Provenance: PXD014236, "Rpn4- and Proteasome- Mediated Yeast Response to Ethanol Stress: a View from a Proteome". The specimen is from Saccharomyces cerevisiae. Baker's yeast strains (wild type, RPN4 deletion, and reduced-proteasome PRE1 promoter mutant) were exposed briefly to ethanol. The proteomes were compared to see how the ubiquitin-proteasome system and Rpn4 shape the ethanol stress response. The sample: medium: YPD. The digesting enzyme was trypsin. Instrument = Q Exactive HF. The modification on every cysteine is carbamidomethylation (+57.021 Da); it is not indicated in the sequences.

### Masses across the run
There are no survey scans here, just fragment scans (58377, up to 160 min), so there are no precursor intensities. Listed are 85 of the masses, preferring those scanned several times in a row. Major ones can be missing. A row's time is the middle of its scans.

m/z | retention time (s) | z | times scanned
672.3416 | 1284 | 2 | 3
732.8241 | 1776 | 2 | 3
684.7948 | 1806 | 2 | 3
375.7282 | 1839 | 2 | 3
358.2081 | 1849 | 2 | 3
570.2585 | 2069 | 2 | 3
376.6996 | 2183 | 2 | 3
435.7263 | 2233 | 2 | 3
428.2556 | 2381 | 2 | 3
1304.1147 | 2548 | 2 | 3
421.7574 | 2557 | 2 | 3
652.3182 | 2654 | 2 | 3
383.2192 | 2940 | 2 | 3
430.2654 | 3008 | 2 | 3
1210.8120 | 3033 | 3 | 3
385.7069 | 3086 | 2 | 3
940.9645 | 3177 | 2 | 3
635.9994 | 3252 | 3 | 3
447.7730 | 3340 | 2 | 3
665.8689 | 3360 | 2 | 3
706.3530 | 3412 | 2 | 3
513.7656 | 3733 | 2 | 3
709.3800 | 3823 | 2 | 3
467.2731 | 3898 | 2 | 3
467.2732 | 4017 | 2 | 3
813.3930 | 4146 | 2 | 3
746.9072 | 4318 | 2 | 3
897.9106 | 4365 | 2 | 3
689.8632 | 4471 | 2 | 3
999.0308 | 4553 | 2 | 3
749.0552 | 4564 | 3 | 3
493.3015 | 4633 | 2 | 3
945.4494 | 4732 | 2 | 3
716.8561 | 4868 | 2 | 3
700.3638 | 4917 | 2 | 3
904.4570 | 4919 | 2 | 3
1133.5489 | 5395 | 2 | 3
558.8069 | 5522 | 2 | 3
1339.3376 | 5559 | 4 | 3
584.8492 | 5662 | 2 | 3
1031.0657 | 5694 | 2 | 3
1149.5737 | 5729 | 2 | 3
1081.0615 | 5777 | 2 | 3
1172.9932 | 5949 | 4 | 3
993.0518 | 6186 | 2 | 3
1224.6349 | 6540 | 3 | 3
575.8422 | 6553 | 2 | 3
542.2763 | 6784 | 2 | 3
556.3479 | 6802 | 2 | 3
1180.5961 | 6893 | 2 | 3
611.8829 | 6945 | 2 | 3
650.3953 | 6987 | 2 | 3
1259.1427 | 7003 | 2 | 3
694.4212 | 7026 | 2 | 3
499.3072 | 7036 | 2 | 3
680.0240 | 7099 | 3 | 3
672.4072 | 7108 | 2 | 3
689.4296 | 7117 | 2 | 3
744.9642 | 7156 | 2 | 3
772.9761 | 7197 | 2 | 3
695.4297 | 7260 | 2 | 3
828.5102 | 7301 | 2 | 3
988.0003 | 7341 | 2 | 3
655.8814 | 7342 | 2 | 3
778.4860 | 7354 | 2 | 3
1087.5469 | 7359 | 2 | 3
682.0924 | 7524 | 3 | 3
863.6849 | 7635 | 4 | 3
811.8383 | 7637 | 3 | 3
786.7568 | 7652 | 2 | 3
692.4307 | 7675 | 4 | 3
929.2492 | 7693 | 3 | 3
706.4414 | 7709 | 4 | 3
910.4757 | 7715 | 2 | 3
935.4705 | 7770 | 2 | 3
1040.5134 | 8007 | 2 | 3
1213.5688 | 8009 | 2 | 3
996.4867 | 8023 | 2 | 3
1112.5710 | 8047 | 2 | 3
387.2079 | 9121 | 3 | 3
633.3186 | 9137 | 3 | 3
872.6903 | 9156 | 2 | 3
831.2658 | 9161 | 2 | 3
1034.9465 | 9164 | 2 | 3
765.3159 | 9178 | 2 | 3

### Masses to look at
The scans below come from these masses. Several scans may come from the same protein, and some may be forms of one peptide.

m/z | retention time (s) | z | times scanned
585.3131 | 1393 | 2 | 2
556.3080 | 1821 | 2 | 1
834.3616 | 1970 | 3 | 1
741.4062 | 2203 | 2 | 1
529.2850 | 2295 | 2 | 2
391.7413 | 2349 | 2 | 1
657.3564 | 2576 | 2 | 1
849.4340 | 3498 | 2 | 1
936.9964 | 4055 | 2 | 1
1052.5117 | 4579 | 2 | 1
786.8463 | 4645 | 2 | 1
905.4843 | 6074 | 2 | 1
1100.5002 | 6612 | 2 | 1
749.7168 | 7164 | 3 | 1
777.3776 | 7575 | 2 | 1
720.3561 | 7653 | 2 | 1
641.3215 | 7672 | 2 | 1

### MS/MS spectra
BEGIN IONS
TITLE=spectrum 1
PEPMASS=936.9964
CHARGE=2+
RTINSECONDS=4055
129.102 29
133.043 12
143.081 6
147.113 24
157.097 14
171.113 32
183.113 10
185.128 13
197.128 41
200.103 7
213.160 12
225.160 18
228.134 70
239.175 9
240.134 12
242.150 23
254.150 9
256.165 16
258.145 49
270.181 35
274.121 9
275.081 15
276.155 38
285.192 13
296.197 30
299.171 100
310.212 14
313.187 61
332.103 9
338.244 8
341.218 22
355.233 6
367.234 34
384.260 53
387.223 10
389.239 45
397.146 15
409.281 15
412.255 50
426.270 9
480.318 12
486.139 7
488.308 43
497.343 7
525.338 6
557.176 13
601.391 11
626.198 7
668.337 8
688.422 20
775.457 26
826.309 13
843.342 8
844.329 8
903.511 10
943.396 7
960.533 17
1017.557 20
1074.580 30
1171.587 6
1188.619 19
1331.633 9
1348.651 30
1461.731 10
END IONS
Potential peptides:
  IGVAAICNGGGGASSIVIEK - 99%
From: Acetyl-CoA acetyltransferase (ERG10, P41338)
Annotated peaks: y1 = 147.113, y2 = 276.155, y3 = 389.239, y4 = 488.308, y5 = 601.391, y6 = 688.422, y7 = 775.457, y9 = 903.511, y10 = 960.533, y11 = 1017.557, y12 = 1074.580, y13 = 1188.619, y14 = 1348.651, y15 = 1461.731, b2 = 171.113, b3 = 270.181, b4 = 341.218, b5 = 412.255, b6 = 525.338, y1-H2O = 129.102, y2-H2O = 258.145, y13-NH3 = 1171.587, y14-NH3 = 1331.633, a5 = 384.260, a6 = 497.343, internal-AA = 143.081, internal-GV = 157.097, internal-AI = 185.128, internal-IV = 213.160, internal-GVA = 228.134, internal-VAA = 242.150, internal-AAI = 256.165, internal-IC = 274.121, internal-CN = 275.081, internal-GVAA = 299.171, internal-CNG = 332.103, internal-VAAI = 355.233, internal-SSIV = 387.223, immonium C(cam) = 133.043

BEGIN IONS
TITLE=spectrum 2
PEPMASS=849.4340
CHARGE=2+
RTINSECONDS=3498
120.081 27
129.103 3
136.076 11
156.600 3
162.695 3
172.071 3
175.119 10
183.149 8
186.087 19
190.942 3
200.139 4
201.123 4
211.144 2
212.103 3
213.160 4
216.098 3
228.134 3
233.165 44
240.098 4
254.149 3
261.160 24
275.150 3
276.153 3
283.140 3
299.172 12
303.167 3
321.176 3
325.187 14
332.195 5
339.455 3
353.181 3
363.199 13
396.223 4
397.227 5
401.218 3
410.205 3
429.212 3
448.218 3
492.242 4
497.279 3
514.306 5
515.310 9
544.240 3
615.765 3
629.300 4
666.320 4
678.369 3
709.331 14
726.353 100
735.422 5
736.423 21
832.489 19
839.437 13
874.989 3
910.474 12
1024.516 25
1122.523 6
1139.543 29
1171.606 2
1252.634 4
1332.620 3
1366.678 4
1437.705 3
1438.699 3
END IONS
Potential peptides:
  FIANIDNAIPHESTR - 99%
From: Nuclear cap-binding protein complex subunit 1 (STO1, P34160)
Annotated peaks: y1 = 175.119, y3 = 363.199, y4 = 492.242, y5 = 629.300, y6 = 726.353, y7 = 839.437, y8 = 910.474, y9 = 1024.516, y10 = 1139.543, y11 = 1252.634, y12 = 1366.678, y13 = 1437.705, b2 = 261.160, b3 = 332.195, y6-NH3 = 709.331, y10-NH3 = 1122.523, b4-NH3 = 429.212, a2 = 233.165, internal-IP-CO = 183.149, internal-AN = 186.087, internal-NI-CO = 200.139, internal-IP = 211.144, internal-NI = 228.134, internal-IAN = 299.172, internal-NAIP = 396.223, immonium F = 120.081, y13 13C = 1438.699

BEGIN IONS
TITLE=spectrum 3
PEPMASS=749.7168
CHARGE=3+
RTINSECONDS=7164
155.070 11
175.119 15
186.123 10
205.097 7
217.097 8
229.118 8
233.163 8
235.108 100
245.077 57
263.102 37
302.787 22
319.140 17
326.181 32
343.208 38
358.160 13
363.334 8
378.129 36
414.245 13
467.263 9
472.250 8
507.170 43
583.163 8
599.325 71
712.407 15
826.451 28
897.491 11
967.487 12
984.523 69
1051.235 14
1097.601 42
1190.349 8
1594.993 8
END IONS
Potential peptides:
  DFDEIIFGNVLSANLGQAPAR - 99%
From: Acetyl-CoA acetyltransferase (ERG10, P41338)
Annotated peaks: y1 = 175.119, y3 = 343.208, y4 = 414.245, y6 = 599.325, y7 = 712.407, y8 = 826.451, y9 = 897.491, y10 = 984.523, y11 = 1097.601, b2 = 263.102, b3 = 378.129, b4 = 507.170, y3-NH3 = 326.181, y10-NH3 = 967.487, a2 = 235.108, internal-FG = 205.097, internal-DE = 245.077, internal-FGN = 319.140, internal-DEI = 358.160

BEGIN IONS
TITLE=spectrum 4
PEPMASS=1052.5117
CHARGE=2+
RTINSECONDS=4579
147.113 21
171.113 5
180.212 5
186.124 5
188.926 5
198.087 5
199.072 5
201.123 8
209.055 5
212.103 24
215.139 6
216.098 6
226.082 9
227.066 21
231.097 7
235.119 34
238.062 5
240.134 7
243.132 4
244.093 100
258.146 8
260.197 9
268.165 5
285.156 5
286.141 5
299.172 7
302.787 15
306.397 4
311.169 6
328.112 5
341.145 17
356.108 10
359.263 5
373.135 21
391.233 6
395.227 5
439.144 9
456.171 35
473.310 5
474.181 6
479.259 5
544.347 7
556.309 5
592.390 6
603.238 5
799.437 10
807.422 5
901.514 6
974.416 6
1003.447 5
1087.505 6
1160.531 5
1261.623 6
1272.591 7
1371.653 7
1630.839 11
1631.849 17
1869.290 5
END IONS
Potential peptides:
  DQETPNEDFKNELANVIK - 90%
From: GRIP domain-containing protein RUD3 (RUD3, Q12234)
Annotated peaks: y1 = 147.113, y2 = 260.197, y3 = 359.263, y4 = 473.310, y5 = 544.347, y14 = 1630.839, b2 = 244.093, b3 = 373.135, b4 = 474.181, y14-NH3++ = 807.422, b2-H2O = 226.082, b2-NH3 = 227.066, b3-NH3 = 356.108, b4-H2O = 456.171, a2 = 216.098, internal-PN = 212.103, internal-EL-CO = 215.139, internal-ET = 231.097, internal-EL = 243.132, internal-ANV = 285.156, internal-LAN = 299.172, internal-PNE = 341.145, internal-PNEDF = 603.238, y14 13C = 1631.849

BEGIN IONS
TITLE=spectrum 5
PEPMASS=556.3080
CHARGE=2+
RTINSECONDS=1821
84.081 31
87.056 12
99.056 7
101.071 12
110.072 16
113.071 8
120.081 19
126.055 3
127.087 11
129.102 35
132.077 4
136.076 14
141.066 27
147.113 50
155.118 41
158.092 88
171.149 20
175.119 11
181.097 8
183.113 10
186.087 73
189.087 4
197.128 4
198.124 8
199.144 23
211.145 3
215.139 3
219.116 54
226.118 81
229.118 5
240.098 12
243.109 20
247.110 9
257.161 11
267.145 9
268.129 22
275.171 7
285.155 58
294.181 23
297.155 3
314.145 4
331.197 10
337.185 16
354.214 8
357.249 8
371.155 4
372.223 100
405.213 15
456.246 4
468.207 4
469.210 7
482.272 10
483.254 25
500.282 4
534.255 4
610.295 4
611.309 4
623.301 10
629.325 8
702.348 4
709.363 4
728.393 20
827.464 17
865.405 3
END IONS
Potential peptides:
  NAVVVEQPQK - 99%
From: Nuclear cap-binding protein complex subunit 1 (STO1, P34160)
Annotated peaks: y1 = 147.113, y2 = 275.171, y3 = 372.223, y4 = 500.282, y5 = 629.325, y6 = 728.393, y7 = 827.464, b2 = 186.087, b3 = 285.155, y1-H2O = 129.102, y3-H2O = 354.214, y4-H2O = 482.272, y4-NH3 = 483.254, y5-H2O = 611.309, b3-H2O = 267.145, b3-NH3 = 268.129, a1 = 87.056, a2 = 158.092, a3 = 257.161, internal-VV-CO = 171.149, internal-QP-CO = 198.124, internal-VV = 199.144, internal-QP = 226.118, internal-VE = 229.118, internal-VVEQ = 456.246, immonium K-NH3 = 84.081, immonium Q = 101.071

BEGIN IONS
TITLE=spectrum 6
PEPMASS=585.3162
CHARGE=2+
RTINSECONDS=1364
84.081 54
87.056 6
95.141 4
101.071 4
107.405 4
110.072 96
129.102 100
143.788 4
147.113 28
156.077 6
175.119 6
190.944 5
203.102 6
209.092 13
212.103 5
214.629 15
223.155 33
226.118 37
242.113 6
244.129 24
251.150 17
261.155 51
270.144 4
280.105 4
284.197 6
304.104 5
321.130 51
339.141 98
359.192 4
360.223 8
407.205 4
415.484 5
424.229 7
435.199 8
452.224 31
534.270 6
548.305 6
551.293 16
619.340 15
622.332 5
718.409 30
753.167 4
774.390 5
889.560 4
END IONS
Potential peptides:
  SNHIVASTVNK - 99%
From: Acetyl-CoA acetyltransferase (ERG10, P41338)
Annotated peaks: y1 = 147.113, y2 = 261.155, y3 = 360.223, y5 = 548.305, y6 = 619.340, y7 = 718.409, b3 = 339.141, b4 = 452.224, b5 = 551.293, b6 = 622.332, y1-H2O = 129.102, y2-NH3 = 244.129, b3-H2O = 321.130, b4-NH3 = 435.199, b5-NH3 = 534.270, a4 = 424.229, internal-HI-CO = 223.155, internal-HI = 251.150, internal-IVA = 284.197, internal-VAST = 359.192, immonium K-NH3 = 84.081, immonium N = 87.056, immonium H = 110.072

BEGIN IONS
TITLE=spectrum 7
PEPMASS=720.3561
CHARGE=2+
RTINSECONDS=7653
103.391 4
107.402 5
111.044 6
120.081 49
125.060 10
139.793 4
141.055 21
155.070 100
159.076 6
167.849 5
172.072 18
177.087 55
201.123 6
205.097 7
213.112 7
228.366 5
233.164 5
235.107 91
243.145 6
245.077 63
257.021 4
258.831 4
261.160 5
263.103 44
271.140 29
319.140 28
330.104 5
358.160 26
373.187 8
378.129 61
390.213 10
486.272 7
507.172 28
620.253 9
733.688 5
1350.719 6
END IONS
Against scan 3, the neutral mass is about 807.43 Da lighter. Shared peaks include scan 3's b2, b3 and b4. Moved by the same mass: that scan's y10 to 177.087 (y2 here).
Potential peptides:
  DFDEIIFGNVLSA - 80%
From: Acetyl-CoA acetyltransferase (ERG10, P41338), if the peptide is right
Annotated peaks: y2 = 177.087, b2 = 263.103, b3 = 378.129, b4 = 507.172, b5 = 620.253, y2-H2O = 159.076, a2 = 235.107, internal-GN = 172.072, internal-LS = 201.123, internal-FG = 205.097, internal-IF-CO = 233.164, internal-DE = 245.077, internal-IF = 261.160, internal-GNV = 271.140, internal-FGN = 319.140, internal-DEI = 358.160, immonium F = 120.081

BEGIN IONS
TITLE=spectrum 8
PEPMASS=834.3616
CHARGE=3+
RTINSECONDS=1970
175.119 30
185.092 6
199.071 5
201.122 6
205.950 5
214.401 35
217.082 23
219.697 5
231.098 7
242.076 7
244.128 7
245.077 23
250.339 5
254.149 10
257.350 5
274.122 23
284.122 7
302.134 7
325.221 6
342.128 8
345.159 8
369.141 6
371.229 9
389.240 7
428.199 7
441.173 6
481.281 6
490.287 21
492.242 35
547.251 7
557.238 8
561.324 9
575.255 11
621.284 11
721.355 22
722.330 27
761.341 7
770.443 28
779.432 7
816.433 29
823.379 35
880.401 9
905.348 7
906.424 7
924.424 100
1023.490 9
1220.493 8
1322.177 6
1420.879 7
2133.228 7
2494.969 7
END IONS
Potential peptides:
  DENTSDKDTVDSGNVTTTESTER - 90%
From: Transcription elongation factor SPT5 (SPT5, P27692)
Annotated peaks: y1 = 175.119, y4 = 492.242, y5 = 621.284, y6 = 722.330, y7 = 823.379, y8 = 924.424, y9 = 1023.490, b2 = 245.077, b8 = 905.348, b11 = 1220.493, y8-H2O = 906.424, a2 = 217.082, internal-TV = 201.122, internal-TE = 231.098, internal-DK = 244.128, internal-VDS-H2O = 284.122, internal-VDS = 302.134

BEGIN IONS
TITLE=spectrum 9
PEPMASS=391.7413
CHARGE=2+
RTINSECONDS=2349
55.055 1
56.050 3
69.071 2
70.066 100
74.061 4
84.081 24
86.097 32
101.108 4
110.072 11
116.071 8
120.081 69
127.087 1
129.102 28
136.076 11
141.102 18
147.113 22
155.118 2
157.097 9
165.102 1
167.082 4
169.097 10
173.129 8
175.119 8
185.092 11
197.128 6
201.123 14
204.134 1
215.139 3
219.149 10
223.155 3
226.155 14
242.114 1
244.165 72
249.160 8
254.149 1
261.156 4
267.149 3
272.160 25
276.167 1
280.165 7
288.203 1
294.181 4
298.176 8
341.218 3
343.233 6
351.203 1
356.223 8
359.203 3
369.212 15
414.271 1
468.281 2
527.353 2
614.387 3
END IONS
Potential peptides:
  APSLAVPK - 99%
From: Acetyl-CoA acetyltransferase (ERG10, P41338)
Annotated peaks: y1 = 147.113, y2 = 244.165, y3 = 343.233, y4 = 414.271, y5 = 527.353, y6 = 614.387, y7++ = 356.223, b2 = 169.097, b4 = 369.212, y1-H2O = 129.102, y2-H2O = 226.155, b4-H2O = 351.203, a2 = 141.102, a4 = 341.218, internal-PS-CO = 157.097, internal-PS-H2O = 167.082, internal-SL-CO = 173.129, internal-PS = 185.092, internal-VP = 197.128, internal-SL = 201.123, internal-SLA-H2O = 254.149, internal-SLA = 272.160, internal-PSL-H2O = 280.165, internal-PSL = 298.176, internal-PSLAV = 468.281, immonium P = 70.066, immonium K-NH3 = 84.081, immonium L/I = 86.097, immonium K = 101.108

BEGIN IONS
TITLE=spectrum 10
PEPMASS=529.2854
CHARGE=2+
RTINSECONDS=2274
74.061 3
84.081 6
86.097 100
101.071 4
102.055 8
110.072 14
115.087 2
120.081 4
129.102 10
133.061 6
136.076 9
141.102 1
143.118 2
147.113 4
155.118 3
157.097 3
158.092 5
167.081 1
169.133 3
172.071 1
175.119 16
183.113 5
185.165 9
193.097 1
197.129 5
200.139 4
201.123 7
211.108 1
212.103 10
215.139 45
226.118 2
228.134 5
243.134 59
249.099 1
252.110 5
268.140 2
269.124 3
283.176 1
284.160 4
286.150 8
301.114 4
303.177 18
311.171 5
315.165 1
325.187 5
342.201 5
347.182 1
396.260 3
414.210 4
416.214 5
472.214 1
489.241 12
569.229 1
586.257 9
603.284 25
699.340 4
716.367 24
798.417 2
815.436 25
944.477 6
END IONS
Potential peptides:
  IEVLNGEQR - 99%
From: Transcription elongation factor SPT5 (SPT5, P27692)
Annotated peaks: y1 = 175.119, y2 = 303.177, y4 = 489.241, y5 = 603.284, y6 = 716.367, y7 = 815.436, y8 = 944.477, b2 = 243.134, b3 = 342.201, y1-NH3 = 158.092, y2-NH3 = 286.150, y3-H2O = 414.210, y4-NH3 = 472.214, y5-NH3 = 586.257, y6-NH3 = 699.340, y7-NH3 = 798.417, a2 = 215.139, internal-NG = 172.071, internal-LN-CO = 200.139, internal-LN = 228.134, internal-NGE = 301.114, immonium L/I = 86.097, immonium Q = 101.071, immonium E = 102.055

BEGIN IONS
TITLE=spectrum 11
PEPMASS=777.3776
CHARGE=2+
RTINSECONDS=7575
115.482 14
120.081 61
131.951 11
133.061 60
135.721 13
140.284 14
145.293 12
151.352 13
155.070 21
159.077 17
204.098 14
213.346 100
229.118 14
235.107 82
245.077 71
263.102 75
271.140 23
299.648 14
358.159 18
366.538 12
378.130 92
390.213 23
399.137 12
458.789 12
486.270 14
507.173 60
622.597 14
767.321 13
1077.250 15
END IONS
Compared with scan 3, the neutral mass is about 693.39 Da lighter. Shared peaks include that scan's b2, b3 and b4. Moved by the same mass: that scan's y8 to 133.061 (y1 here), y9 to 204.098 (y2 here).
Potential peptides:
  DFDEIIFGNVLSAN - 65%
From: Acetyl-CoA acetyltransferase (ERG10, P41338), if the peptide is right
Annotated peaks: y1 = 133.061, y2 = 204.098, b2 = 263.102, b3 = 378.130, b4 = 507.173, a2 = 235.107, internal-SA = 159.077, internal-DE = 245.077, internal-GNV = 271.140, internal-DEI = 358.159, immonium F = 120.081

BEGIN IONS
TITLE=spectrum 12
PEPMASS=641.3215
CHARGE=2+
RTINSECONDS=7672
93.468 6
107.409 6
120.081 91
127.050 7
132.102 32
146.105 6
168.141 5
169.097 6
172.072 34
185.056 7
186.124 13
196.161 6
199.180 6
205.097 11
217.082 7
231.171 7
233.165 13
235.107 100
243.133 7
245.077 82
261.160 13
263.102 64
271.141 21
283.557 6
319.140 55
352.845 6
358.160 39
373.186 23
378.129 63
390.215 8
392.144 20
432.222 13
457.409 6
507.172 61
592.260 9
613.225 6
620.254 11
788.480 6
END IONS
Against scan 3, this peptide measures about 965.50 Da lighter. Shared peaks include scan 3's b2, b3 and b4. Moved by the same mass: that scan's y11 to 132.102 (y1 here).
Potential peptides:
  DFDEIIFGNVL - 99%
From: Acetyl-CoA acetyltransferase (ERG10, P41338)
Annotated peaks: y1 = 132.102, y2 = 231.171, b2 = 263.102, b3 = 378.129, b4 = 507.172, b5 = 620.254, a2 = 235.107, a5 = 592.260, internal-GN = 172.072, internal-FG = 205.097, internal-DE-CO = 217.082, internal-IF-CO = 233.165, internal-EI = 243.133, internal-DE = 245.077, internal-IF = 261.160, internal-GNV = 271.141, internal-FGN = 319.140, internal-DEI = 358.160, internal-FDE = 392.144, internal-IFGN = 432.222, immonium F = 120.081

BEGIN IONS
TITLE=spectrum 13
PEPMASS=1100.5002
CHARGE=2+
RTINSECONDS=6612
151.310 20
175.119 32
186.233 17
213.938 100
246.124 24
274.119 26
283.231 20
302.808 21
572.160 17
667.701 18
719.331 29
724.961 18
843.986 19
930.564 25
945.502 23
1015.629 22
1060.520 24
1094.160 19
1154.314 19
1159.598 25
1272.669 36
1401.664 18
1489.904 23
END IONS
Potential peptides:
  SWECSYDLVDLLSENVDR - 90%
From: Histidine protein methyltransferase 1 (HPM1, P40481)
Annotated peaks: y1 = 175.119, y6 = 719.331, y8 = 945.502, y9 = 1060.520, y10 = 1159.598, y11 = 1272.669, b2 = 274.119, a2 = 246.124

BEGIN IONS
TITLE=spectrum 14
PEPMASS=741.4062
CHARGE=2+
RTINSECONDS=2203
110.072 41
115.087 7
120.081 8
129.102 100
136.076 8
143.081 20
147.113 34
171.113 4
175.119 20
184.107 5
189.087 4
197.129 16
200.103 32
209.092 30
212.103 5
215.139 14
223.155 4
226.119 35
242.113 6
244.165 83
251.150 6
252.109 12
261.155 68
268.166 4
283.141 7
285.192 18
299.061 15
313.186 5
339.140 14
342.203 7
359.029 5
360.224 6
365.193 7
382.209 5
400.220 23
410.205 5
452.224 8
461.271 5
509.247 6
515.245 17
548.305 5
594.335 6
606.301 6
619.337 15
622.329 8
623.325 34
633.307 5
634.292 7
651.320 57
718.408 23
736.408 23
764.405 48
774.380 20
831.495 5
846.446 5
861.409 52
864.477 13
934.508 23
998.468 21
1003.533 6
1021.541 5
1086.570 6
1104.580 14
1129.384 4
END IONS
Compared with scan 6, this peptide measures about 312.18 Da heavier. Recurring here: scan 6's y1, y2, y3, y5, y6 and y7. Moved by the same mass: scan 6's b3 to 651.320 (b7 here), b4 to 764.405 (b8 here), b6 to 934.508 (b10 here).
Potential peptides:
  AAGLSNHIVASTVNK - 99%
From: Acetyl-CoA acetyltransferase (ERG10, P41338)
Annotated peaks: y1 = 147.113, y2 = 261.155, y3 = 360.224, y4 = 461.271, y5 = 548.305, y6 = 619.337, y7 = 718.408, y8 = 831.495, b2 = 143.081, b3 = 200.103, b4 = 313.186, b5 = 400.220, b7 = 651.320, b8 = 764.405, b10 = 934.508, b11 = 1021.541, y1-H2O = 129.102, b5-H2O = 382.209, b7-H2O = 633.307, b7-NH3 = 634.292, b9-NH3 = 846.446, b11-H2O = 1003.533, b12-H2O = 1104.580, a2 = 115.087, a4 = 285.192, a7 = 623.325, a8 = 736.408, internal-GL = 171.113, internal-ST = 189.087, internal-HI-CO = 223.155, internal-HI = 251.150, internal-NH = 252.109, internal-SNH = 339.140, internal-NHI = 365.193, internal-LSNH = 452.224, immonium H = 110.072

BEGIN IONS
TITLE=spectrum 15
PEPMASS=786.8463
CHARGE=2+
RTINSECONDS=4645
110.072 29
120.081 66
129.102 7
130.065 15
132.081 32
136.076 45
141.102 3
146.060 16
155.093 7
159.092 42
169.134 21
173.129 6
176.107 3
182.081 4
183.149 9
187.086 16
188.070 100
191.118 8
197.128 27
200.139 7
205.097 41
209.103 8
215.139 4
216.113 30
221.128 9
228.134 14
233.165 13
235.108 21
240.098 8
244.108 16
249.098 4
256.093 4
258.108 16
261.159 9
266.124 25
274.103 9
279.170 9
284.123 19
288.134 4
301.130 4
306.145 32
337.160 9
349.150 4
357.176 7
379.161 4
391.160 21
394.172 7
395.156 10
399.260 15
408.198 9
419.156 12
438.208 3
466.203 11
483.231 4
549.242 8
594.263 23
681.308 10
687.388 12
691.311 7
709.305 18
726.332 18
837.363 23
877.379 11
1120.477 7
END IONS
Potential peptides:
  GWGEAAHQPADFTW - 99%
From: Acetyl-CoA acetyltransferase (ERG10, P41338)
Annotated peaks: y1 = 205.097, y2 = 306.145, b2 = 244.108, b3 = 301.130, b7 = 709.305, b8 = 837.363, b11 = 1120.477, y1-H2O = 187.086, y2-H2O = 288.134, a2 = 216.113, a7 = 681.308, internal-GEA-H2O = 240.098, internal-GEA = 258.108, internal-PAD = 284.123, internal-AHQ = 337.160, internal-AAHQ = 408.198, immonium H = 110.072, immonium F = 120.081, immonium W = 159.092

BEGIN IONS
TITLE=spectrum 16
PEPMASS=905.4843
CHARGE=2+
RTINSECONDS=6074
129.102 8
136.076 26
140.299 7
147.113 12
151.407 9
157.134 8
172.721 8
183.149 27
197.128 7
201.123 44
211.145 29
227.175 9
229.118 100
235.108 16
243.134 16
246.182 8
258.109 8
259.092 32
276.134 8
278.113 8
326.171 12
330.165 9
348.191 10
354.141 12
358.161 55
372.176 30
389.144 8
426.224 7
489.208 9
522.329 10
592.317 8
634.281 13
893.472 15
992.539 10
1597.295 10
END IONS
Potential peptides:
  VEELLAYVEQNYLVK - 99%
From: Nuclear cap-binding protein complex subunit 1 (STO1, P34160)
Annotated peaks: y1 = 147.113, y2 = 246.182, y4 = 522.329, y7 = 893.472, y8 = 992.539, b2 = 229.118, b3 = 358.161, y1-H2O = 129.102, a2 = 201.123, a3 = 330.165, internal-LL = 227.175, internal-AY = 235.108, internal-EL = 243.134, internal-EQ = 258.109, internal-EE = 259.092, internal-NY = 278.113, internal-LAY = 348.191, internal-EEL = 372.176, immonium Y = 136.076

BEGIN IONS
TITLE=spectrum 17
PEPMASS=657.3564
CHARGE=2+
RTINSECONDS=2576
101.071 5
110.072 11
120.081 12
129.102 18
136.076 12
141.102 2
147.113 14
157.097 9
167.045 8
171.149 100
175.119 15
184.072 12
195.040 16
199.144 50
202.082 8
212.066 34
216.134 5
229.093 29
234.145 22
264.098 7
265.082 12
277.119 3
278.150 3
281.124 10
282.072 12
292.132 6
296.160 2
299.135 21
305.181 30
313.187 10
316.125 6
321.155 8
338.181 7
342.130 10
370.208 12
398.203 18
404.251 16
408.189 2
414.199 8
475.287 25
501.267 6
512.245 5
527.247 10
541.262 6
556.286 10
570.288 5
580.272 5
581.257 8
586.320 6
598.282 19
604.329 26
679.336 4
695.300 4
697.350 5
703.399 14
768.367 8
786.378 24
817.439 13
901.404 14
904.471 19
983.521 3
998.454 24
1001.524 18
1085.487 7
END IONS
Potential peptides:
  VVNPSNVEAVASK - 99%
From: Transcription elongation factor SPT5 (SPT5, P27692)
Annotated peaks: y1 = 147.113, y2 = 234.145, y3 = 305.181, y4 = 404.251, y5 = 475.287, y6 = 604.329, y7 = 703.399, y8 = 817.439, y9 = 904.471, y10 = 1001.524, y10++ = 501.267, b2 = 199.144, b3 = 313.187, y1-H2O = 129.102, y2-H2O = 216.134, y6-H2O = 586.320, y10-H2O = 983.521, b3-NH3 = 296.160, a2 = 171.149, internal-SN-H2O = 184.072, internal-SN = 202.082, internal-NPS-H2O = 281.124, internal-NPS = 299.135, internal-VNPS = 398.203, internal-NVEA = 414.199, internal-PSNVE = 527.247, internal-PSNVEA = 598.282

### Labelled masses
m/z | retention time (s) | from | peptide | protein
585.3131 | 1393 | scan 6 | SNHIVASTVNK | ERG10
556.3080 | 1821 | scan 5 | NAVVVEQPQK | STO1
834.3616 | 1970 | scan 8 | DENTSDKDTVDSGNVTTTESTER | SPT5
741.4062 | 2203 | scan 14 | AAGLSNHIVASTVNK | ERG10
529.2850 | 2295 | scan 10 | IEVLNGEQR | SPT5
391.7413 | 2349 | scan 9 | APSLAVPK | ERG10
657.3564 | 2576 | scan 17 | VVNPSNVEAVASK | SPT5
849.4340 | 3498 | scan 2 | FIANIDNAIPHESTR | STO1
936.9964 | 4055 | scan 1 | IGVAAICNGGGGASSIVIEK | ERG10
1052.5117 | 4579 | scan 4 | DQETPNEDFKNELANVIK | RUD3
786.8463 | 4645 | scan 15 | GWGEAAHQPADFTW | ERG10
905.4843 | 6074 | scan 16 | VEELLAYVEQNYLVK | STO1
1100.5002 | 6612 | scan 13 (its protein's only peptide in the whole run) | SWECSYDLVDLLSENVDR | HPM1 (rests on one peptide)
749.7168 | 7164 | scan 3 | DFDEIIFGNVLSANLGQAPAR | ERG10
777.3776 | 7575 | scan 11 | DFDEIIFGNVLSAN (uncertain) | ERG10, if the peptide is right
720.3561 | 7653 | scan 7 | DFDEIIFGNVLSA (uncertain) | ERG10, if the peptide is right
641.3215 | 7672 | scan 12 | DFDEIIFGNVL | ERG10

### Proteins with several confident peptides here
- Scans 1, 3, 6, 9, 12, 14 and 15: 7 peptides of Acetyl-CoA acetyltransferase (ERG10, P41338). These scans cover residues 50-70, 75-89, 282-303 and 378-397 of its 398 residues. Scans 7 and 11 may belong here too.
- Scans 2, 5 and 16: 3 peptides of Nuclear cap-binding protein complex subunit 1 (STO1, P34160). These scans cover residues 83-92, 220-234 and 834-848 of its 861 residues.
- Scans 8, 10 and 17: 3 peptides of Transcription elongation factor SPT5 (SPT5, P27692). These scans cover residues 32-54, 540-548 and 746-758 of its 1063 residues.